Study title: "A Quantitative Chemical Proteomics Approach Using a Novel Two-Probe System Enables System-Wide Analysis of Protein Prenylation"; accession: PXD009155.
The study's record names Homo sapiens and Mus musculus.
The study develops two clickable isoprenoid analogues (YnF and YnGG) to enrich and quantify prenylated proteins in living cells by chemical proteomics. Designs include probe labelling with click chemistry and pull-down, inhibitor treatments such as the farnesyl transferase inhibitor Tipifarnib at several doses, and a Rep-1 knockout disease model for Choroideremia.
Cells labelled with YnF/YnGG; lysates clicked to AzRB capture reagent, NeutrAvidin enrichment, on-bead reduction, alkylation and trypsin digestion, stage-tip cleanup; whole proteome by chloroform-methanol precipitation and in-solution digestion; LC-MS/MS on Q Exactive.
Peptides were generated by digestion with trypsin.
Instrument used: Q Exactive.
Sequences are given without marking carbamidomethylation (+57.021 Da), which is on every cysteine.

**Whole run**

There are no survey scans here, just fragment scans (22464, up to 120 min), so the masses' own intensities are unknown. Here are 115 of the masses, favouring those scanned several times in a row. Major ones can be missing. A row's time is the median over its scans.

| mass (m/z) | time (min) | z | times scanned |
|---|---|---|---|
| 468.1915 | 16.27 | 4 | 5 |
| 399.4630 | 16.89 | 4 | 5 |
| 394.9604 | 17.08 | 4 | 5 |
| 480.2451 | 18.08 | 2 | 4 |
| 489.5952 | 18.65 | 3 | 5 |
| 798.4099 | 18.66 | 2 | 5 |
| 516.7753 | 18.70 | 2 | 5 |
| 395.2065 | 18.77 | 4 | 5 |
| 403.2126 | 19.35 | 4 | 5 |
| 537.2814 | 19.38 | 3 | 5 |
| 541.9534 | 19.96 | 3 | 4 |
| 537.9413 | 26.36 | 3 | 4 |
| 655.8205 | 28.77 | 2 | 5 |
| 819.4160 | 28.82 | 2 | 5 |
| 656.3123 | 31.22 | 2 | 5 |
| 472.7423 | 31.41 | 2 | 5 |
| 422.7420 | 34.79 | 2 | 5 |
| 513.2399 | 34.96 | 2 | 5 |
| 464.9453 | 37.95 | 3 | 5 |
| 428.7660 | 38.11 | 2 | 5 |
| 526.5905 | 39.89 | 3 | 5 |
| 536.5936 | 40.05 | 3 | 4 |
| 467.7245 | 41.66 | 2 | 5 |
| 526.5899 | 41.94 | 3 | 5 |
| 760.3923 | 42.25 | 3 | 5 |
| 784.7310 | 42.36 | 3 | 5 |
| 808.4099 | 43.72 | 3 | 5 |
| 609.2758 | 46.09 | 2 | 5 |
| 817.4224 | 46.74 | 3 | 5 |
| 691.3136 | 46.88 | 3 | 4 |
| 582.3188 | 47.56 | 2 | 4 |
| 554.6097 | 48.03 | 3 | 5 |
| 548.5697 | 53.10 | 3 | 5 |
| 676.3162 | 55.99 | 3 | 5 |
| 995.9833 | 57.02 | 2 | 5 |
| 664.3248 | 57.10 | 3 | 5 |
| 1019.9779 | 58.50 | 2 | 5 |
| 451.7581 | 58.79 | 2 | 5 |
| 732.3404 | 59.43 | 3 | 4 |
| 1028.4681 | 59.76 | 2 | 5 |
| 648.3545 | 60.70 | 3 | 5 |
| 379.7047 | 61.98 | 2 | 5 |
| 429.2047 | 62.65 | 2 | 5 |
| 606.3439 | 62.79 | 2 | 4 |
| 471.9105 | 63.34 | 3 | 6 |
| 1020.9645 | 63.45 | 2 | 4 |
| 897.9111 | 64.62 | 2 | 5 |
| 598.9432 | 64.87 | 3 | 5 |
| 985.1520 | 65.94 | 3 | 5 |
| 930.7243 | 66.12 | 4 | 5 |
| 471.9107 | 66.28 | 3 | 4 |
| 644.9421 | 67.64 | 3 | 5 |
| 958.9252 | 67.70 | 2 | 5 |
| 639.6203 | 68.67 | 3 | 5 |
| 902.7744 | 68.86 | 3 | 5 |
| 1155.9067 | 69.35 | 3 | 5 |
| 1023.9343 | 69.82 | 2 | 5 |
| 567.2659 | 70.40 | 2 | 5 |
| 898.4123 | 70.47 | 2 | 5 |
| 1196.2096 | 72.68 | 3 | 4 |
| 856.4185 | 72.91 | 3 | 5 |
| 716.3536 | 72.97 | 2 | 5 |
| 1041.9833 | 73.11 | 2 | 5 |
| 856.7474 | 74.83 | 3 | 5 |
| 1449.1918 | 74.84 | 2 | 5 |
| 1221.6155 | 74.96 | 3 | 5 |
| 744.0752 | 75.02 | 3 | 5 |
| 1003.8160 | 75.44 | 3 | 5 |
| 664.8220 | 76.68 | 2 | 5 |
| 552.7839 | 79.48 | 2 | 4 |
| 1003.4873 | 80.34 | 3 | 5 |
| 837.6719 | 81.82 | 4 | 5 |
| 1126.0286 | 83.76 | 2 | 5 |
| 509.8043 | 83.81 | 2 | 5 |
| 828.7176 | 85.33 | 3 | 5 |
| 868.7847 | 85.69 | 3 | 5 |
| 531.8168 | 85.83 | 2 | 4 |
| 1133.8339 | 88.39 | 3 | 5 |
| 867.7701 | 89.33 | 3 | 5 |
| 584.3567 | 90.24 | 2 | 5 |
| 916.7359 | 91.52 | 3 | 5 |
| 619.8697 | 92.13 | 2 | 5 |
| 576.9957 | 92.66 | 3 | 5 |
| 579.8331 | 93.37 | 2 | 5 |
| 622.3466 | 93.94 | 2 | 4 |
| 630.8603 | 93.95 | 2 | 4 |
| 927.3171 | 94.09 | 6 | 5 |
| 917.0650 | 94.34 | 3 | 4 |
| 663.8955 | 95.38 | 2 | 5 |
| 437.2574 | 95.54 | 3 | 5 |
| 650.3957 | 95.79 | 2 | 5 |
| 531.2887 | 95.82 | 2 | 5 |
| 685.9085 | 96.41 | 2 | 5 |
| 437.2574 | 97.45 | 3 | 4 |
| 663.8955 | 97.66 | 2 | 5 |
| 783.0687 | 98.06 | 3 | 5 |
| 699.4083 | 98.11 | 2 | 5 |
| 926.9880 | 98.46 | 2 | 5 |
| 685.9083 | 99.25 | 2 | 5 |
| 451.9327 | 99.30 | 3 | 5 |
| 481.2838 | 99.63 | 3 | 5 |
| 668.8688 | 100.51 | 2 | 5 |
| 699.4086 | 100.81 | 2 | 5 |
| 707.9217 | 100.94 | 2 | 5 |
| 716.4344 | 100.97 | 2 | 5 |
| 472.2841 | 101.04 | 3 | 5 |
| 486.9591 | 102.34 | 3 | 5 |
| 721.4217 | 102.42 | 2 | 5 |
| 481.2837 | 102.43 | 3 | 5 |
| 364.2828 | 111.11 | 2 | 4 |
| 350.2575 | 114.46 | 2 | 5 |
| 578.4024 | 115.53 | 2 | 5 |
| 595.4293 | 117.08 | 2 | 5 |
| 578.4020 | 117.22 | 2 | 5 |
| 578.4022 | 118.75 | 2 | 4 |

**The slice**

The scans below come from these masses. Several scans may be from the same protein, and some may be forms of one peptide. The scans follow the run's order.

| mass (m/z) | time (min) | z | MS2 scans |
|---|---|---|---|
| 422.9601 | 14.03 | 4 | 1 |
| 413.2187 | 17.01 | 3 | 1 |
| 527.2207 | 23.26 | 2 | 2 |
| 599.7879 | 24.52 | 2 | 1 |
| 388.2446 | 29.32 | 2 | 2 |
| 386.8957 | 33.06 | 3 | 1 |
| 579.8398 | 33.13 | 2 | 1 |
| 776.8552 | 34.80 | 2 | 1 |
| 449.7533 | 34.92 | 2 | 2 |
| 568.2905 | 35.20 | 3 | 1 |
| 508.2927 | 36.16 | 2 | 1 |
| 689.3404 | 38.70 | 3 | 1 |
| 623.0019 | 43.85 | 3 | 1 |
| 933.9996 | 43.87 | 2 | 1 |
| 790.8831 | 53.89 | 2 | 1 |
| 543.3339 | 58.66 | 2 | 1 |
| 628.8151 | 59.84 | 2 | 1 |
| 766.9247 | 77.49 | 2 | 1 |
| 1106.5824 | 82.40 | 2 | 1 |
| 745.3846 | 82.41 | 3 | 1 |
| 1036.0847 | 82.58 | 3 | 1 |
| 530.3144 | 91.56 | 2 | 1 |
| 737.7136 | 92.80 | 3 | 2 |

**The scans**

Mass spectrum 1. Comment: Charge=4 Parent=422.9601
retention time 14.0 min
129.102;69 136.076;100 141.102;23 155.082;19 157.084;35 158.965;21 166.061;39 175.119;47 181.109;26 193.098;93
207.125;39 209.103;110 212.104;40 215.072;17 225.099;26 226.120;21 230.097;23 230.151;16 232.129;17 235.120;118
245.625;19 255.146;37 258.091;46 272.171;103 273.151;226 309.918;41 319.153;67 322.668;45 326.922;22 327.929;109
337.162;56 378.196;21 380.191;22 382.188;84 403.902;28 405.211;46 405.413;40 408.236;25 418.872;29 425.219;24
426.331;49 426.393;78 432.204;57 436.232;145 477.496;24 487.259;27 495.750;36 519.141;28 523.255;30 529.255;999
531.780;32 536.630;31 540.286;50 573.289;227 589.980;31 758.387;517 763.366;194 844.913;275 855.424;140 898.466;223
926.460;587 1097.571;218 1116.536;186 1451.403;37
Shortlist:
  HAQVHAGGPAPHPCPR - near certain, 99%
Ions assigned: 175.119 [y1], 272.171 [y2], 432.204 [y3], 529.255 [y4], 763.366 [y6], 382.188 [y6^2], 523.255 [y10^2], 1116.536 [y11], 209.103 [b2], 337.162 [b3], 436.232 [b4], 573.289 [b5], 322.668 [b6^2], 855.424 [b9], 926.460 [b10], 255.146 [y2-NH3], 319.153 [b3-H2O], 181.109 [a2], 408.236 [a4], 898.466 [a10], 844.913 [parent^2], 155.082 [GP internal], 207.125 [PH-CO internal], 212.104 [GGP internal], 226.120 [GPA internal], 230.097 [PC-CO internal], 235.120 [PH internal], 258.091 [PC internal]

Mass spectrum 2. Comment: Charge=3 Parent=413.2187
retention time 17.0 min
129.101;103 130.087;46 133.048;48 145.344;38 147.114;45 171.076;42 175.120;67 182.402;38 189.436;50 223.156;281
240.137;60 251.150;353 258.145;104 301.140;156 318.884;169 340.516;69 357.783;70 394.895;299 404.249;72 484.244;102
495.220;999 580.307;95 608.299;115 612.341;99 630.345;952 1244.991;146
Shortlist:
  HIEDLPEKEK - near certain, 99%
Ions assigned: 147.114 [y1], 404.249 [y3], 630.345 [y5], 251.150 [b2], 495.220 [b4], 608.299 [b5], 129.101 [y1-H2O], 130.087 [y1-NH3], 258.145 [y2-H2O], 612.341 [y5-H2O], 223.156 [a2], 580.307 [a5]

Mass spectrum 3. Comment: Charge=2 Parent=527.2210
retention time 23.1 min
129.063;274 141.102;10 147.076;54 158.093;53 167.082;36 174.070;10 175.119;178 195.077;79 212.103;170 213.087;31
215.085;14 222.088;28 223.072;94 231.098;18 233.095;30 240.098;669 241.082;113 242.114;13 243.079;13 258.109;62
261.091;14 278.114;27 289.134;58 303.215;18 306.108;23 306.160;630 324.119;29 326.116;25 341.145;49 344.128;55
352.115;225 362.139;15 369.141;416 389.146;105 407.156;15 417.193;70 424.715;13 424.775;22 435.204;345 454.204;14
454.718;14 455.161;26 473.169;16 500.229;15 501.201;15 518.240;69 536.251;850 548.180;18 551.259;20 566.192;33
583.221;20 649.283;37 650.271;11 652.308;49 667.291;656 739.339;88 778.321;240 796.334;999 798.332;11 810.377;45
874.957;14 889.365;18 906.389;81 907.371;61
Shortlist:
  EQEMTEMR - near certain, 99%
Ions assigned: 175.119 [y1], 306.160 [y2], 435.204 [y3], 536.251 [y4], 667.291 [y5], 796.334 [y6], 258.109 [b2], 158.093 [y1-NH3], 289.134 [y2-NH3], 417.193 [y3-H2O], 518.240 [y4-H2O], 649.283 [y5-H2O], 650.271 [y5-NH3], 778.321 [y6-H2O], 906.389 [y7-H2O], 907.371 [y7-NH3], 240.098 [b2-H2O], 241.082 [b2-NH3], 369.141 [b3-H2O], 213.087 [TE-H2O internal], 215.085 [MT-H2O internal], 231.098 [TE internal], 233.095 [MT internal], 243.079 [EM-H2O internal], 261.091 [EM internal], 344.128 [EMT-H2O internal], 362.139 [EMT internal]

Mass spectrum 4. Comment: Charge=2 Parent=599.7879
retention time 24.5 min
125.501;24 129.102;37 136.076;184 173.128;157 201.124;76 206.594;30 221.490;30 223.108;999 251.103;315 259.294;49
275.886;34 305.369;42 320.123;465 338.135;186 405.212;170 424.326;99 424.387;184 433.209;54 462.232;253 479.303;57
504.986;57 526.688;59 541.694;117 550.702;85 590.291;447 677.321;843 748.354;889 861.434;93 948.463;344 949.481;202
Shortlist:
  SYSLASGAGGGGSK - near certain, 99%
Ions assigned: 405.212 [y5], 462.232 [y6], 590.291 [y8], 677.321 [y9], 748.354 [y10], 861.434 [y11], 948.463 [y12], 251.103 [b2], 338.135 [b3], 129.102 [y1-H2O], 320.123 [b3-H2O], 433.209 [b4-H2O], 223.108 [a2], 173.128 [SL-CO internal], 201.124 [SL internal], 136.076 [Y immonium]

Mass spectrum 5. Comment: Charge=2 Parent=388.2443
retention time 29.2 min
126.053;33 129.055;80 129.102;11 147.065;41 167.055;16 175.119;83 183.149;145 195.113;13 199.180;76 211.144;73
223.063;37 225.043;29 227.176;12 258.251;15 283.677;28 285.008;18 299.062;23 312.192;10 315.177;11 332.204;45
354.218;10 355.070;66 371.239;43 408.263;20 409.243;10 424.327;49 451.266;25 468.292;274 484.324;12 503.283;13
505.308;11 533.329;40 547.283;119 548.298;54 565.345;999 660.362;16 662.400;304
Shortlist:
  LPVPPPR - long shot, 30%
  IPVPPPR - long shot, 30%
These differ only by I and L, which have the same mass.
Ions assigned, taking the likeliest candidate: 175.119 [y1], 565.345 [y5], 662.400 [y6], 211.144 [b2], 183.149 [a2], 195.113 [PP internal]

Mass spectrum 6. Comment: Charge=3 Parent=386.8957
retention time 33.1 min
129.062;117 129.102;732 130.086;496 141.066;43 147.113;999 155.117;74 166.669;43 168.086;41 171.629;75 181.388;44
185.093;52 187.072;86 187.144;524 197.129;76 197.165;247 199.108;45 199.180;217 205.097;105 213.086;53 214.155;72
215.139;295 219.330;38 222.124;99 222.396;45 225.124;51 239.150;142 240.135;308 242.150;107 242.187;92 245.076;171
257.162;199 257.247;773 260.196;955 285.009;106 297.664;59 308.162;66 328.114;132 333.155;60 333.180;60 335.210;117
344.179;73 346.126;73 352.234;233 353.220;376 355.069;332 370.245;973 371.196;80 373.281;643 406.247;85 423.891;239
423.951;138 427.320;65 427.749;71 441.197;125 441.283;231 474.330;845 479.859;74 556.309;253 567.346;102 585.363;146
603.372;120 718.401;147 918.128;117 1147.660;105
Shortlist:
  KQLADETLLK - near certain, 99%
Ions assigned: 147.113 [y1], 260.196 [y2], 373.281 [y3], 187.144 [y3^2], 474.330 [y4], 603.372 [y5], 718.401 [y6], 257.162 [b2], 370.245 [b3], 441.283 [b4], 556.309 [b5], 129.102 [y1-H2O], 130.086 [y1-NH3], 242.187 [y2-H2O], 585.363 [y5-H2O], 239.150 [b2-H2O], 240.135 [b2-NH3], 352.234 [b3-H2O], 353.220 [b3-NH3], 187.072 [AD internal], 197.129 [TL-H2O internal], 214.155 [QL-CO internal], 215.139 [TL internal], 242.150 [QL internal], 245.076 [DE internal], 328.114 [DET-H2O internal], 344.179 [ETL internal], 346.126 [DET internal]

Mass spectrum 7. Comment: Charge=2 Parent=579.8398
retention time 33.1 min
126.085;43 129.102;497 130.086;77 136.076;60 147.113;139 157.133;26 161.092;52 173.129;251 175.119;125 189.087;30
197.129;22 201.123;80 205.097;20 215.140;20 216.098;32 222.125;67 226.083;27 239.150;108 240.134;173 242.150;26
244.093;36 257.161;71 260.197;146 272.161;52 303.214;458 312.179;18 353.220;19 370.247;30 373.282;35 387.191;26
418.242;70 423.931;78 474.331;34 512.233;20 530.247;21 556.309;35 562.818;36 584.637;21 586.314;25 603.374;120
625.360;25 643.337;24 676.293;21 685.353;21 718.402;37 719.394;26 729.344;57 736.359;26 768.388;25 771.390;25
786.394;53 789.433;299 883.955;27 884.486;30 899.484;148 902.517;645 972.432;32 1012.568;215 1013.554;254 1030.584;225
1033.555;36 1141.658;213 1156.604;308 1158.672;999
Same neutral mass as scan 6, in a different charge state and at about the same time. Shared peaks include scan 6's b3, b5, y1, y2, y3, y4, y5 and y6.
Shortlist:
  KQLADETLLK - near certain, 99%
Ions assigned: 147.113 [y1], 260.197 [y2], 373.282 [y3], 474.331 [y4], 603.374 [y5], 718.402 [y6], 789.433 [y7], 902.517 [y8], 1030.584 [y9], 257.161 [b2], 370.247 [b3], 556.309 [b5], 685.353 [b6], 786.394 [b7], 899.484 [b8], 1012.568 [b9], 129.102 [y1-H2O], 130.086 [y1-NH3], 1013.554 [y9-NH3], 239.150 [b2-H2O], 240.134 [b2-NH3], 353.220 [b3-NH3], 768.388 [b7-H2O], 1158.672 [parent], 197.129 [TL-H2O internal], 215.140 [TL internal], 242.150 [QL internal]

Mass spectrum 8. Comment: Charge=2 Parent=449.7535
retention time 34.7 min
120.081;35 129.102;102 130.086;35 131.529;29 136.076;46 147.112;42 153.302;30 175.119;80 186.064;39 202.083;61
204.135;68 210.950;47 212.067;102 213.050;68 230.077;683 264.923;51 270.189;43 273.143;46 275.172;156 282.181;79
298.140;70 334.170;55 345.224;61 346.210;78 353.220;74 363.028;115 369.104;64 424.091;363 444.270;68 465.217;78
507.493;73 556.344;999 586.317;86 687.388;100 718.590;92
Shortlist:
  DNIPLAAGK - near certain, 99%
Ions assigned: 147.112 [y1], 204.135 [y2], 275.172 [y3], 346.210 [y4], 556.344 [y6], 230.077 [b2], 129.102 [y1-H2O], 130.086 [y1-NH3], 212.067 [b2-H2O], 213.050 [b2-NH3], 202.083 [a2], 282.181 [PLA internal], 353.220 [PLAA internal]

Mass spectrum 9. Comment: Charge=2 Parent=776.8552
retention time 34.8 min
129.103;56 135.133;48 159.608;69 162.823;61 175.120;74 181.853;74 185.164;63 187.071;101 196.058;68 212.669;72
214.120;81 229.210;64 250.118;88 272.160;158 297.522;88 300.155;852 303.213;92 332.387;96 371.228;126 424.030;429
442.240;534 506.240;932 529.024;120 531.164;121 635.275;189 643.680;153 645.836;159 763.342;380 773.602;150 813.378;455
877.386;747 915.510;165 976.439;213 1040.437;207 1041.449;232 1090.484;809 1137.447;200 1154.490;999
Shortlist:
  ADIVNYNQEPM[Oxidation]SR - near certain, 99%
Ions assigned: 175.120 [y1], 506.240 [y4], 635.275 [y5], 763.342 [y6], 877.386 [y7], 1040.437 [y8], 1154.490 [y9], 187.071 [b2], 300.155 [b3], 442.240 [y4-CH4SO], 1137.447 [y9-NH3], 272.160 [a3], 214.120 [VN internal], 1041.449 [y8 iso1]

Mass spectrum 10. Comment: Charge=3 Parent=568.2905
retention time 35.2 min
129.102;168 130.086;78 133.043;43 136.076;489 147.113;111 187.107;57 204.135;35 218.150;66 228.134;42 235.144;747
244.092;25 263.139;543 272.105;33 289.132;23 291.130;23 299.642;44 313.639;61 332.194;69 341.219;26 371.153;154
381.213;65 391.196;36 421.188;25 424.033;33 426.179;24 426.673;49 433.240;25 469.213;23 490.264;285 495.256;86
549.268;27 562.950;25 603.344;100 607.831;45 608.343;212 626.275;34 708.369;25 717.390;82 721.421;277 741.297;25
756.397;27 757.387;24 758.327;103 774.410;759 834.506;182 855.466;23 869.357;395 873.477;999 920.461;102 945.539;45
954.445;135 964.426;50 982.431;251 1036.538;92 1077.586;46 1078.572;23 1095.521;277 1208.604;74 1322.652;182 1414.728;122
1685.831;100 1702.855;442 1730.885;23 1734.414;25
Shortlist:
  CKAEHDQLLLNYAK - near certain, 99%
Ions assigned: 147.113 [y1], 218.150 [y2], 381.213 [y3], 495.256 [y4], 608.343 [y5], 721.421 [y6], 834.506 [y7], 1077.586 [y9], 607.831 [y10^2], 1414.728 [y12], 289.132 [b2], 626.275 [b5], 313.639 [b5^2], 741.297 [b6], 371.153 [b6^2], 869.357 [b7], 982.431 [b8], 1095.521 [b9], 1208.604 [b10], 1322.652 [b11], 129.102 [y1-H2O], 130.086 [y1-NH3], 945.539 [y8-NH3], 272.105 [b2-NH3], 426.179 [b7-H2O^2], 426.673 [b7-NH3^2], 964.426 [b8-H2O], 133.043 [a1], 954.445 [a8], 1702.855 [parent], 341.219 [LLN internal], 391.196 [LNY internal], 136.076 [Y immonium]
Likely also present: VYVGNLGTGAGK [z=2] - 204.135 [y2], 263.139 [b2], 332.194 [y4], 433.240 [y5], 490.264 [y6], 603.344 [y7], 717.390 [y8], 774.410 [y9], 873.477 [y10], 1036.538 [y11]

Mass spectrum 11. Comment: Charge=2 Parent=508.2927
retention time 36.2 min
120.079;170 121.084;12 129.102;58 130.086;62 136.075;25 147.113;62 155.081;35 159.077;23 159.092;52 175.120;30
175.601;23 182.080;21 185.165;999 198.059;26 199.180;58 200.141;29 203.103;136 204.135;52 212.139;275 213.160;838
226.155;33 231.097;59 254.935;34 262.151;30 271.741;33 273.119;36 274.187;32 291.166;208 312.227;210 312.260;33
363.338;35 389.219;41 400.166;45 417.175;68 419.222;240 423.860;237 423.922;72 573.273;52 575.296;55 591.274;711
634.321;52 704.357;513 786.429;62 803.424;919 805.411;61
Shortlist:
  IVVLGDGASGK - near certain, 99%
Ions assigned: 147.113 [y1], 204.135 [y2], 291.166 [y3], 419.222 [y5], 591.274 [y7], 704.357 [y8], 803.424 [y9], 213.160 [b2], 312.227 [b3], 129.102 [y1-H2O], 130.086 [y1-NH3], 185.165 [a2], 159.077 [AS internal], 273.119 [GASG internal]

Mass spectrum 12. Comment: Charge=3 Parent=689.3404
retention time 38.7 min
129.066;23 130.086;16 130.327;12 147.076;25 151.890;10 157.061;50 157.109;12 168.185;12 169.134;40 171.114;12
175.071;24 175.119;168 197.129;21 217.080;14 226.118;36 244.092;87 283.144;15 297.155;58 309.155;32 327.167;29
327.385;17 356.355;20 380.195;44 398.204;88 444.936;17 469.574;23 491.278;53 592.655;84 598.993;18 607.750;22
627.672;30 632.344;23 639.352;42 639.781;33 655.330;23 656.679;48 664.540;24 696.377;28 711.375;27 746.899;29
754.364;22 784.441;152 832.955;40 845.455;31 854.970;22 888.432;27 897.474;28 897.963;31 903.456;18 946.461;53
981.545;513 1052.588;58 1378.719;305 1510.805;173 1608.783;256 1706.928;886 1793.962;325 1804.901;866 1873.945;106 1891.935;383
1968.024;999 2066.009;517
Shortlist:
  SSSPVTELASRS[Phospho]PIRQDR - likely, 80%
  SSSPVTELAS[Phospho]RSPIRQDR - long shot, 5%
Too few site-determining ions to place the modification firmly.
Ions assigned, taking the likeliest candidate: 175.119 [y1], 784.441 [y6], 1608.783 [y13], 1804.901 [y15], 1891.935 [y16], 175.071 [b2], 157.109 [y1-H2O], 1510.805 [y13-H3PO4], 1706.928 [y15-H3PO4], 1793.962 [y16-H3PO4], 157.061 [b2-H2O], 244.092 [b3-H2O], 147.076 [a2], 656.679 [parent-H3PO4^3], 2066.009 [parent], 169.134 [PV-CO internal], 197.129 [PV internal]

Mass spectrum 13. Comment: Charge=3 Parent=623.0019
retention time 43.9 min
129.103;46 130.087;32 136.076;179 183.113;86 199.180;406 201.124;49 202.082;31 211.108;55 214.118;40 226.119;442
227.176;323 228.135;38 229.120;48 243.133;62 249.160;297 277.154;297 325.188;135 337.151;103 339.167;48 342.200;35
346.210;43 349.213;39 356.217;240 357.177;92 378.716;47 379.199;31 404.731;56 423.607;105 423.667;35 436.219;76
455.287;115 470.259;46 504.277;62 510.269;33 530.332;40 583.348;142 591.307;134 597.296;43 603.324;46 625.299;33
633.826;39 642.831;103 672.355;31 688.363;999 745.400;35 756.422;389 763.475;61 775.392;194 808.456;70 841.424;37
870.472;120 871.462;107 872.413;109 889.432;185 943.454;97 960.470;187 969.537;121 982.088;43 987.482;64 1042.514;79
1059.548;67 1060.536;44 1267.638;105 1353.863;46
Shortlist:
  LLEVQPQVANSPSSAAQK - near certain, 99%
Ions assigned: 346.210 [y3], 504.277 [y5], 591.307 [y6], 688.363 [y7], 775.392 [y8], 889.432 [y9], 960.470 [y10], 1059.548 [y11], 642.831 [y13^2], 227.176 [b2], 356.217 [b3], 455.287 [b4], 583.348 [b5], 808.456 [b7], 129.103 [y1-H2O], 130.087 [y1-NH3], 379.199 [y8-H2O^2], 872.413 [y9-NH3], 436.219 [y9-H2O^2], 943.454 [y10-NH3], 1042.514 [y11-NH3], 1267.638 [y13-NH3], 633.826 [y13-H2O^2], 199.180 [a2], 201.124 [EV-CO internal], 202.082 [NS internal], 211.108 [EV-H2O internal], 226.119 [QP internal], 228.135 [VQ internal], 229.120 [EV internal], 243.133 [LE internal], 325.188 [VQP internal], 339.167 [EVQ-H2O internal], 342.200 [LEV internal], 357.177 [EVQ internal], 470.259 [LEVQ internal], 510.269 [PQVAN internal], 597.296 [PQVANS internal]

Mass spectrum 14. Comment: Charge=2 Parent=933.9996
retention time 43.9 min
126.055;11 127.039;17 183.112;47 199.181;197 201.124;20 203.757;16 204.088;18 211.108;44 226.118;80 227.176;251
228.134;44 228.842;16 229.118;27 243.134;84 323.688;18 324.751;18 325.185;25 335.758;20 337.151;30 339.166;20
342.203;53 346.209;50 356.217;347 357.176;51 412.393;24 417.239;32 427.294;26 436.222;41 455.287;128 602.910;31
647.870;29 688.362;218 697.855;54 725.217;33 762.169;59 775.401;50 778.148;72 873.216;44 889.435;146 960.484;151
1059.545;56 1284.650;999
Same neutral mass as scan 13, in a different charge state and at about the same time. Shared peaks include that scan's b3, b4, y3, y7, y8, y9, y10 and y11.
Shortlist:
  LLEVQPQVANSPSSAAQK - near certain, 99%
Ions assigned: 346.209 [y3], 417.239 [y4], 688.362 [y7], 775.401 [y8], 889.435 [y9], 960.484 [y10], 1059.545 [y11], 1284.650 [y13], 227.176 [b2], 356.217 [b3], 455.287 [b4], 436.222 [y9-H2O^2], 697.855 [y14-H2O^2], 199.181 [a2], 427.294 [a4], 201.124 [EV-CO internal], 211.108 [EV-H2O internal], 226.118 [QP internal], 228.134 [VQ internal], 229.118 [EV internal], 243.134 [LE internal], 325.185 [VQP internal], 339.166 [EVQ-H2O internal], 342.203 [LEV internal], 357.176 [EVQ internal]

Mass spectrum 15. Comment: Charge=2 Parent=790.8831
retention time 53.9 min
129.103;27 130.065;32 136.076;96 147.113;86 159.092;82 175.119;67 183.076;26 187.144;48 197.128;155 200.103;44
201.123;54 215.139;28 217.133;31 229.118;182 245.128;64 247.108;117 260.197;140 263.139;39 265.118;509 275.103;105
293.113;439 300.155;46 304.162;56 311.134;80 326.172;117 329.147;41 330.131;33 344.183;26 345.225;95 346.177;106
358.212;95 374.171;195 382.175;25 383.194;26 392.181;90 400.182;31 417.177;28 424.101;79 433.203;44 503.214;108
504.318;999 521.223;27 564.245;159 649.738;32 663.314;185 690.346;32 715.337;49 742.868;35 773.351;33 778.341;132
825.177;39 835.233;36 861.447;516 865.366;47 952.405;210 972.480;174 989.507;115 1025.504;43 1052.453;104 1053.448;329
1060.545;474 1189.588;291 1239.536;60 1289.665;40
Shortlist:
  EYVEAQAGNDPFLK - near certain, 99%
Ions assigned: 147.113 [y1], 260.197 [y2], 504.318 [y4], 861.447 [y8], 989.507 [y9], 1060.545 [y10], 1189.588 [y11], 293.113 [b2], 392.181 [b3], 521.223 [b4], 129.103 [y1-H2O], 972.480 [y9-NH3], 275.103 [b2-H2O], 374.171 [b3-H2O], 503.214 [b4-H2O], 773.351 [b7-H2O], 265.118 [a2], 200.103 [AQ internal], 201.123 [VE-CO internal], 217.133 [PF-CO internal], 229.118 [VE internal], 245.128 [PF internal], 263.139 [YV internal], 300.155 [VEA internal], 311.134 [EAQ-H2O internal], 329.147 [EAQ internal], 358.212 [PFL internal], 400.182 [EAQA internal], 136.076 [Y immonium]

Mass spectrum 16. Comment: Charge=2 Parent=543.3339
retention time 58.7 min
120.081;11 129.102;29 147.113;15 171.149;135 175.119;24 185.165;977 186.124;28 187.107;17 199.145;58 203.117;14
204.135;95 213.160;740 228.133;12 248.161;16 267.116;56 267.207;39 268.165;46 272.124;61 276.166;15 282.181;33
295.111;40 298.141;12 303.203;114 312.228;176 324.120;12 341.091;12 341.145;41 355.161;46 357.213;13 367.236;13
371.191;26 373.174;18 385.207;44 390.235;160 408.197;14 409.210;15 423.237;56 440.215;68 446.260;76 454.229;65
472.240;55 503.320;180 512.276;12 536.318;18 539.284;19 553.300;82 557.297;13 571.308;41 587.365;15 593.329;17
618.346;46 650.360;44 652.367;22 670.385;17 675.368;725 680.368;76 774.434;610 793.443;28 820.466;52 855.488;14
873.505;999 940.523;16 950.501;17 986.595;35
Shortlist:
  VIVVGDLSVGK - near certain, 99%
Ions assigned: 147.113 [y1], 204.135 [y2], 303.203 [y3], 390.235 [y4], 503.320 [y5], 618.346 [y6], 675.368 [y7], 774.434 [y8], 873.505 [y9], 986.595 [y10], 213.160 [b2], 312.228 [b3], 129.102 [y1-H2O], 186.124 [y2-H2O], 187.107 [y2-NH3], 855.488 [y9-H2O], 185.165 [a2], 171.149 [VV-CO internal], 199.145 [VV internal], 272.124 [VGD internal], 357.213 [LSVG internal], 371.191 [VVGD internal], 373.174 [GDLS internal], 385.207 [VGDL internal]

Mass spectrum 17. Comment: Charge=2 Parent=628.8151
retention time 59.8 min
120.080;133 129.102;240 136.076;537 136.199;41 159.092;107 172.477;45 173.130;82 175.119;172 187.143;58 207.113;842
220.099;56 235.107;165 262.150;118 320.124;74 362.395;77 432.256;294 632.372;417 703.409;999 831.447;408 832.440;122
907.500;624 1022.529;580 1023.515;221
Shortlist:
  AYDGFASIGISR - near certain, 99%
Ions assigned: 175.119 [y1], 262.150 [y2], 432.256 [y4], 632.372 [y6], 703.409 [y7], 907.500 [y9], 1022.529 [y10], 235.107 [b2], 207.113 [a2], 320.124 [DGF internal], 120.080 [F immonium], 136.076 [Y immonium]

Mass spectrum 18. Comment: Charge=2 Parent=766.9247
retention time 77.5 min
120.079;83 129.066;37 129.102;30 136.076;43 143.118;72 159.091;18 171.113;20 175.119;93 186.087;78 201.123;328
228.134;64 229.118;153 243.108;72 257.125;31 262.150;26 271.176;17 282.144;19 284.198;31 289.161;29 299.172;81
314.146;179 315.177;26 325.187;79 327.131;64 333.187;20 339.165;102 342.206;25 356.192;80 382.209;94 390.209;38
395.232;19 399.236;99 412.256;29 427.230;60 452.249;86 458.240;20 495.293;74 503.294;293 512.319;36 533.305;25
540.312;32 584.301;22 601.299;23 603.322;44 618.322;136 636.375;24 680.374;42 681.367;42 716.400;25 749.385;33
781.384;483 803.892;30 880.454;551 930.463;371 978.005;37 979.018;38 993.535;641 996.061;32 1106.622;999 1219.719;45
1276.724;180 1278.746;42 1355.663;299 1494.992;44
Shortlist:
  GAQGILLVYDITNR - near certain, 99%
Ions assigned: 175.119 [y1], 289.161 [y2], 390.209 [y3], 503.294 [y4], 618.322 [y5], 781.384 [y6], 880.454 [y7], 993.535 [y8], 1106.622 [y9], 1276.724 [y11], 129.066 [b2], 257.125 [b3], 314.146 [b4], 427.230 [b5], 540.312 [b6], 601.299 [y5-NH3], 636.375 [b7-NH3], 399.236 [a5], 512.319 [a6], 143.118 [GI-CO internal], 171.113 [GI internal], 186.087 [QG internal], 201.123 [DI-CO internal], 229.118 [DI internal], 284.198 [GIL internal], 299.172 [QGI internal], 412.256 [QGIL internal], 136.076 [Y immonium]

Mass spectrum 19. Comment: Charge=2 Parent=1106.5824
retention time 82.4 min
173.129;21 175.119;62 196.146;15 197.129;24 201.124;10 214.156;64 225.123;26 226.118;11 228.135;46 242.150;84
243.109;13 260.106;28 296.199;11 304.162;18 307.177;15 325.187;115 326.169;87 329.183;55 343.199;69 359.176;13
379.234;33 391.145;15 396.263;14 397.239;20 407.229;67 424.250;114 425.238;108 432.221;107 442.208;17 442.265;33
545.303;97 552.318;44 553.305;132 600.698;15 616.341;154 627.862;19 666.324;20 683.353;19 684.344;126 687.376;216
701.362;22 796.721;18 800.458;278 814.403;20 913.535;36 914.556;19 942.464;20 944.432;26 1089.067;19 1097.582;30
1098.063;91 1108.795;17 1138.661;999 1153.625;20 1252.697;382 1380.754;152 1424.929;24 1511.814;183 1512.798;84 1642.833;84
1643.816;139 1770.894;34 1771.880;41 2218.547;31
Shortlist:
  QLTVQMMQNPQILAALQER - near certain, 99%
Ions assigned: 175.119 [y1], 304.162 [y2], 432.221 [y3], 545.303 [y4], 616.341 [y5], 687.376 [y6], 800.458 [y7], 913.535 [y8], 1138.661 [y10], 1252.697 [y11], 1380.754 [y12], 1511.814 [y13], 1642.833 [y14], 1770.894 [y15], 242.150 [b2], 343.199 [b3], 442.265 [b4], 701.362 [b6], 225.123 [b2-NH3], 325.187 [b3-H2O], 326.169 [b3-NH3], 424.250 [b4-H2O], 425.238 [b4-NH3], 552.318 [b5-H2O], 553.305 [b5-NH3], 683.353 [b6-H2O], 684.344 [b6-NH3], 814.403 [b7-H2O], 942.464 [b8-H2O], 214.156 [a2], 1097.582 [parent-H2O^2], 1098.063 [parent-NH3^2], 173.129 [TV-CO internal], 201.124 [TV internal], 226.118 [PQ internal], 228.135 [VQ internal], 243.109 [QN internal], 260.106 [QM internal], 329.183 [TVQ internal], 359.176 [VQM internal], 391.145 [QMM internal]

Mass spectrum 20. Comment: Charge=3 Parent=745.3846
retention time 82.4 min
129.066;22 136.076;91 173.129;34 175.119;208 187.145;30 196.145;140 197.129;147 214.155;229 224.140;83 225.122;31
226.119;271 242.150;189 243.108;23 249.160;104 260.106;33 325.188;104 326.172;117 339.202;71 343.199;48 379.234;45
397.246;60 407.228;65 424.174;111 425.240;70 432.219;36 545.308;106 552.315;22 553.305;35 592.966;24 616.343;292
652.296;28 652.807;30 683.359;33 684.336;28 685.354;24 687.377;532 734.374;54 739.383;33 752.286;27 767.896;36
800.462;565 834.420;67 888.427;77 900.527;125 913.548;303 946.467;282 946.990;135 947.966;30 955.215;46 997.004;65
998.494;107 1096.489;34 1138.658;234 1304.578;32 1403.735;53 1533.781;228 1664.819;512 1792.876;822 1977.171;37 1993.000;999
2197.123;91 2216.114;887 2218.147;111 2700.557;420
Shortlist: no confident match

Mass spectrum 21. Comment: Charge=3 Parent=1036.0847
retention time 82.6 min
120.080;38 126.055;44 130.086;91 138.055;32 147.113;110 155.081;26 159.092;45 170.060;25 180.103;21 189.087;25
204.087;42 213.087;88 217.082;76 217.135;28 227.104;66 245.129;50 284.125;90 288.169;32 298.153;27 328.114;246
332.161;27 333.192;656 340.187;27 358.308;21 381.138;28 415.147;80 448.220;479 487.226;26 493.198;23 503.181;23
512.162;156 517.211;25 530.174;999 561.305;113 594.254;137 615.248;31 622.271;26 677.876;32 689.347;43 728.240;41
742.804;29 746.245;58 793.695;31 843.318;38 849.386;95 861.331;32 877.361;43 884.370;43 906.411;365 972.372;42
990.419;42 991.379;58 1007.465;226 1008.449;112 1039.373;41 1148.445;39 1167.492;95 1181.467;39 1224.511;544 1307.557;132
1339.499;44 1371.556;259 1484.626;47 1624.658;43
Shortlist:
  SEPDDSDPFSFDGPEIM[Oxidation]GCTGCQIDWK - near certain, 99%
Ions assigned: 147.113 [y1], 333.192 [y2], 448.220 [y3], 561.305 [y4], 849.386 [y6], 906.411 [y7], 1007.465 [y8], 1167.492 [y9], 1224.511 [y10], 1371.556 [y11], 1484.626 [y12], 884.370 [y15^2], 217.082 [b2], 746.245 [b7], 1339.499 [b12], 130.086 [y1-NH3], 990.419 [y8-NH3], 1307.557 [y11-CH4SO], 728.240 [b7-H2O], 972.372 [b9-H2O], 189.087 [a2], 155.081 [GP internal], 213.087 [PD internal], 217.135 [PF-CO internal], 227.104 [EP internal], 245.129 [PF internal], 284.125 [GPE internal], 328.114 [PDD internal], 332.161 [PFS internal], 340.187 [PEI internal], 415.147 [PDDS internal], 517.211 [CQID internal], 530.174 [PDDSD internal], 594.254 [PFSFD internal], 120.080 [F immonium], 159.092 [W immonium]

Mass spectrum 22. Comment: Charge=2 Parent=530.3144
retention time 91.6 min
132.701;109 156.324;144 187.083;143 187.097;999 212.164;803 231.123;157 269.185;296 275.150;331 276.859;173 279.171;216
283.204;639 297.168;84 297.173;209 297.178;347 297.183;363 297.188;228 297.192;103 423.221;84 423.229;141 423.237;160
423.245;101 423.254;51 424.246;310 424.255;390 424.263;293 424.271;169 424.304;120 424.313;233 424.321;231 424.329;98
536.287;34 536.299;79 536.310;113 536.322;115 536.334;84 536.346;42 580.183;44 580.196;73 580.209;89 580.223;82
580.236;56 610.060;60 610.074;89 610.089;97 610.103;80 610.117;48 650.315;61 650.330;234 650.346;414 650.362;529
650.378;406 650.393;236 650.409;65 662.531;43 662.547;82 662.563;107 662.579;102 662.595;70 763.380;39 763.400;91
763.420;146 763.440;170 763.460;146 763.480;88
Shortlist: unknown

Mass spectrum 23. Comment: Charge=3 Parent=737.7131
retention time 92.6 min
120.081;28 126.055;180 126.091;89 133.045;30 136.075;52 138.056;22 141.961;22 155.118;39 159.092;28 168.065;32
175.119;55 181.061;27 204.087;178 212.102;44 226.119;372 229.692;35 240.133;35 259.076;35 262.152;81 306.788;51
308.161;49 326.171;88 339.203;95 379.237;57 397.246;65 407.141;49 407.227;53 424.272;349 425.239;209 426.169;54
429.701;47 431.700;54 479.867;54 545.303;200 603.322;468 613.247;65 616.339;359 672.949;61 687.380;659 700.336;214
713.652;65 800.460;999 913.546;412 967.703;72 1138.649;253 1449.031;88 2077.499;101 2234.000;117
Relative to scan 19, this peptide measures about 1.03 Da lighter. Shared peaks include scan 19's y1, y4, y5, y6, y7, y8 and y10. Shifted by that mass: scan 19's b6 to 700.336.
Shortlist:
  [Gln->pyro-Glu]-QLTVQM[Oxidation]MQNPQILAALQER - very likely, 95%
Ions assigned: 175.119 [y1], 545.303 [y4], 616.339 [y5], 687.380 [y6], 800.460 [y7], 913.546 [y8], 1138.649 [y10], 326.171 [b3], 425.239 [b4], 700.336 [b6], 308.161 [b3-H2O], 407.227 [b4-H2O], 397.246 [a4], 212.102 [NP internal], 226.119 [PQ internal], 339.203 [PQI internal], 407.141 [QM[Oxidation]M internal]

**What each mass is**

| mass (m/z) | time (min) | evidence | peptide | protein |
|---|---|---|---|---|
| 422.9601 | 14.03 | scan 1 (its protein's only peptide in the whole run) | HAQVHAGGPAPHPCPR | ZNF579 (rests on one peptide) |
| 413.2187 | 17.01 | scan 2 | HIEDLPEKEK | GNG11 |
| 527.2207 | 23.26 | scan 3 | EQEMTEMR | LMNB2 |
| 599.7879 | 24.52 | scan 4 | SYSLASGAGGGGSK | RAB40C |
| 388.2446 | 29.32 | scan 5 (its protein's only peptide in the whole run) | LPVPPPR (only a guess) | HUNK (or a close relative), if the peptide is right (rests on one peptide) |
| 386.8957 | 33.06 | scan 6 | KQLADETLLK | LMNB1 |
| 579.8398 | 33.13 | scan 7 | KQLADETLLK | LMNB1 |
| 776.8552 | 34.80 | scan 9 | ADIVNYNQEPM[Oxidation]SR | RAB28 |
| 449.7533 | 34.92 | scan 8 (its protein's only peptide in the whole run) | DNIPLAAGK | INPP5E (rests on one peptide) |
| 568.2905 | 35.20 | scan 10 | CKAEHDQLLLNYAK | LMNB1 |
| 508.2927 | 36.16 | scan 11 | IVVLGDGASGK | RAB28 |
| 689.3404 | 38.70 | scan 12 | SSSPVTELASRS[Phospho]PIRQDR (site uncertain) | SRRM2 |
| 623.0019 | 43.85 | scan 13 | LLEVQPQVANSPSSAAQK | EHBP1 |
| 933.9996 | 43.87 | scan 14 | LLEVQPQVANSPSSAAQK | EHBP1 |
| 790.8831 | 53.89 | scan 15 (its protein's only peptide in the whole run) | EYVEAQAGNDPFLK | GNGT2 (rests on one peptide) |
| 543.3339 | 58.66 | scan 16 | VIVVGDLSVGK | RAB34 |
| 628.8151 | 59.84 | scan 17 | AYDGFASIGISR | EHBP1 |
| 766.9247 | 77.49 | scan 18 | GAQGILLVYDITNR | RAB40C |
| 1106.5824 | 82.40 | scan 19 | QLTVQMMQNPQILAALQER | NAP1L1 |
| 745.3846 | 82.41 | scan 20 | unknown | - |
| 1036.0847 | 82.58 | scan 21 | SEPDDSDPFSFDGPEIM[Oxidation]GCTGCQIDWK | NAP1L1 |
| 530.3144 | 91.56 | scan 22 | unknown | - |
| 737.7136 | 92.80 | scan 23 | [Gln->pyro-Glu]-QLTVQM[Oxidation]MQNPQILAALQER | NAP1L1 |

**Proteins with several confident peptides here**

- Scans 4 and 18: 2 peptides of Ras-related protein Rab-40C (RAB40C, Q96S21). These scans cover residues 86-99 and 240-253 of its 281 residues.
- Scans 6, 7 and 10: 2 peptides of Lamin-B1 (LMNB1, P20700). These scans cover residues 110-123 and 182-191 of its 586 residues.
- Scans 9 and 11: 2 peptides of Ras-related protein Rab-28 (RAB28, P51157). These scans cover residues 15-25 and 196-208 of its 221 residues.
- Scans 13, 14 and 17: 2 peptides of EH domain-binding protein 1 (EHBP1, Q8NDI1). These scans cover residues 507-518 and 954-971 of its 1231 residues.
- Scans 19, 21 and 23: 2 peptides of Nucleosome assembly protein 1-like 1 (NAP1L1, P55209). These scans cover residues 37-55 and 237-263 of its 391 residues.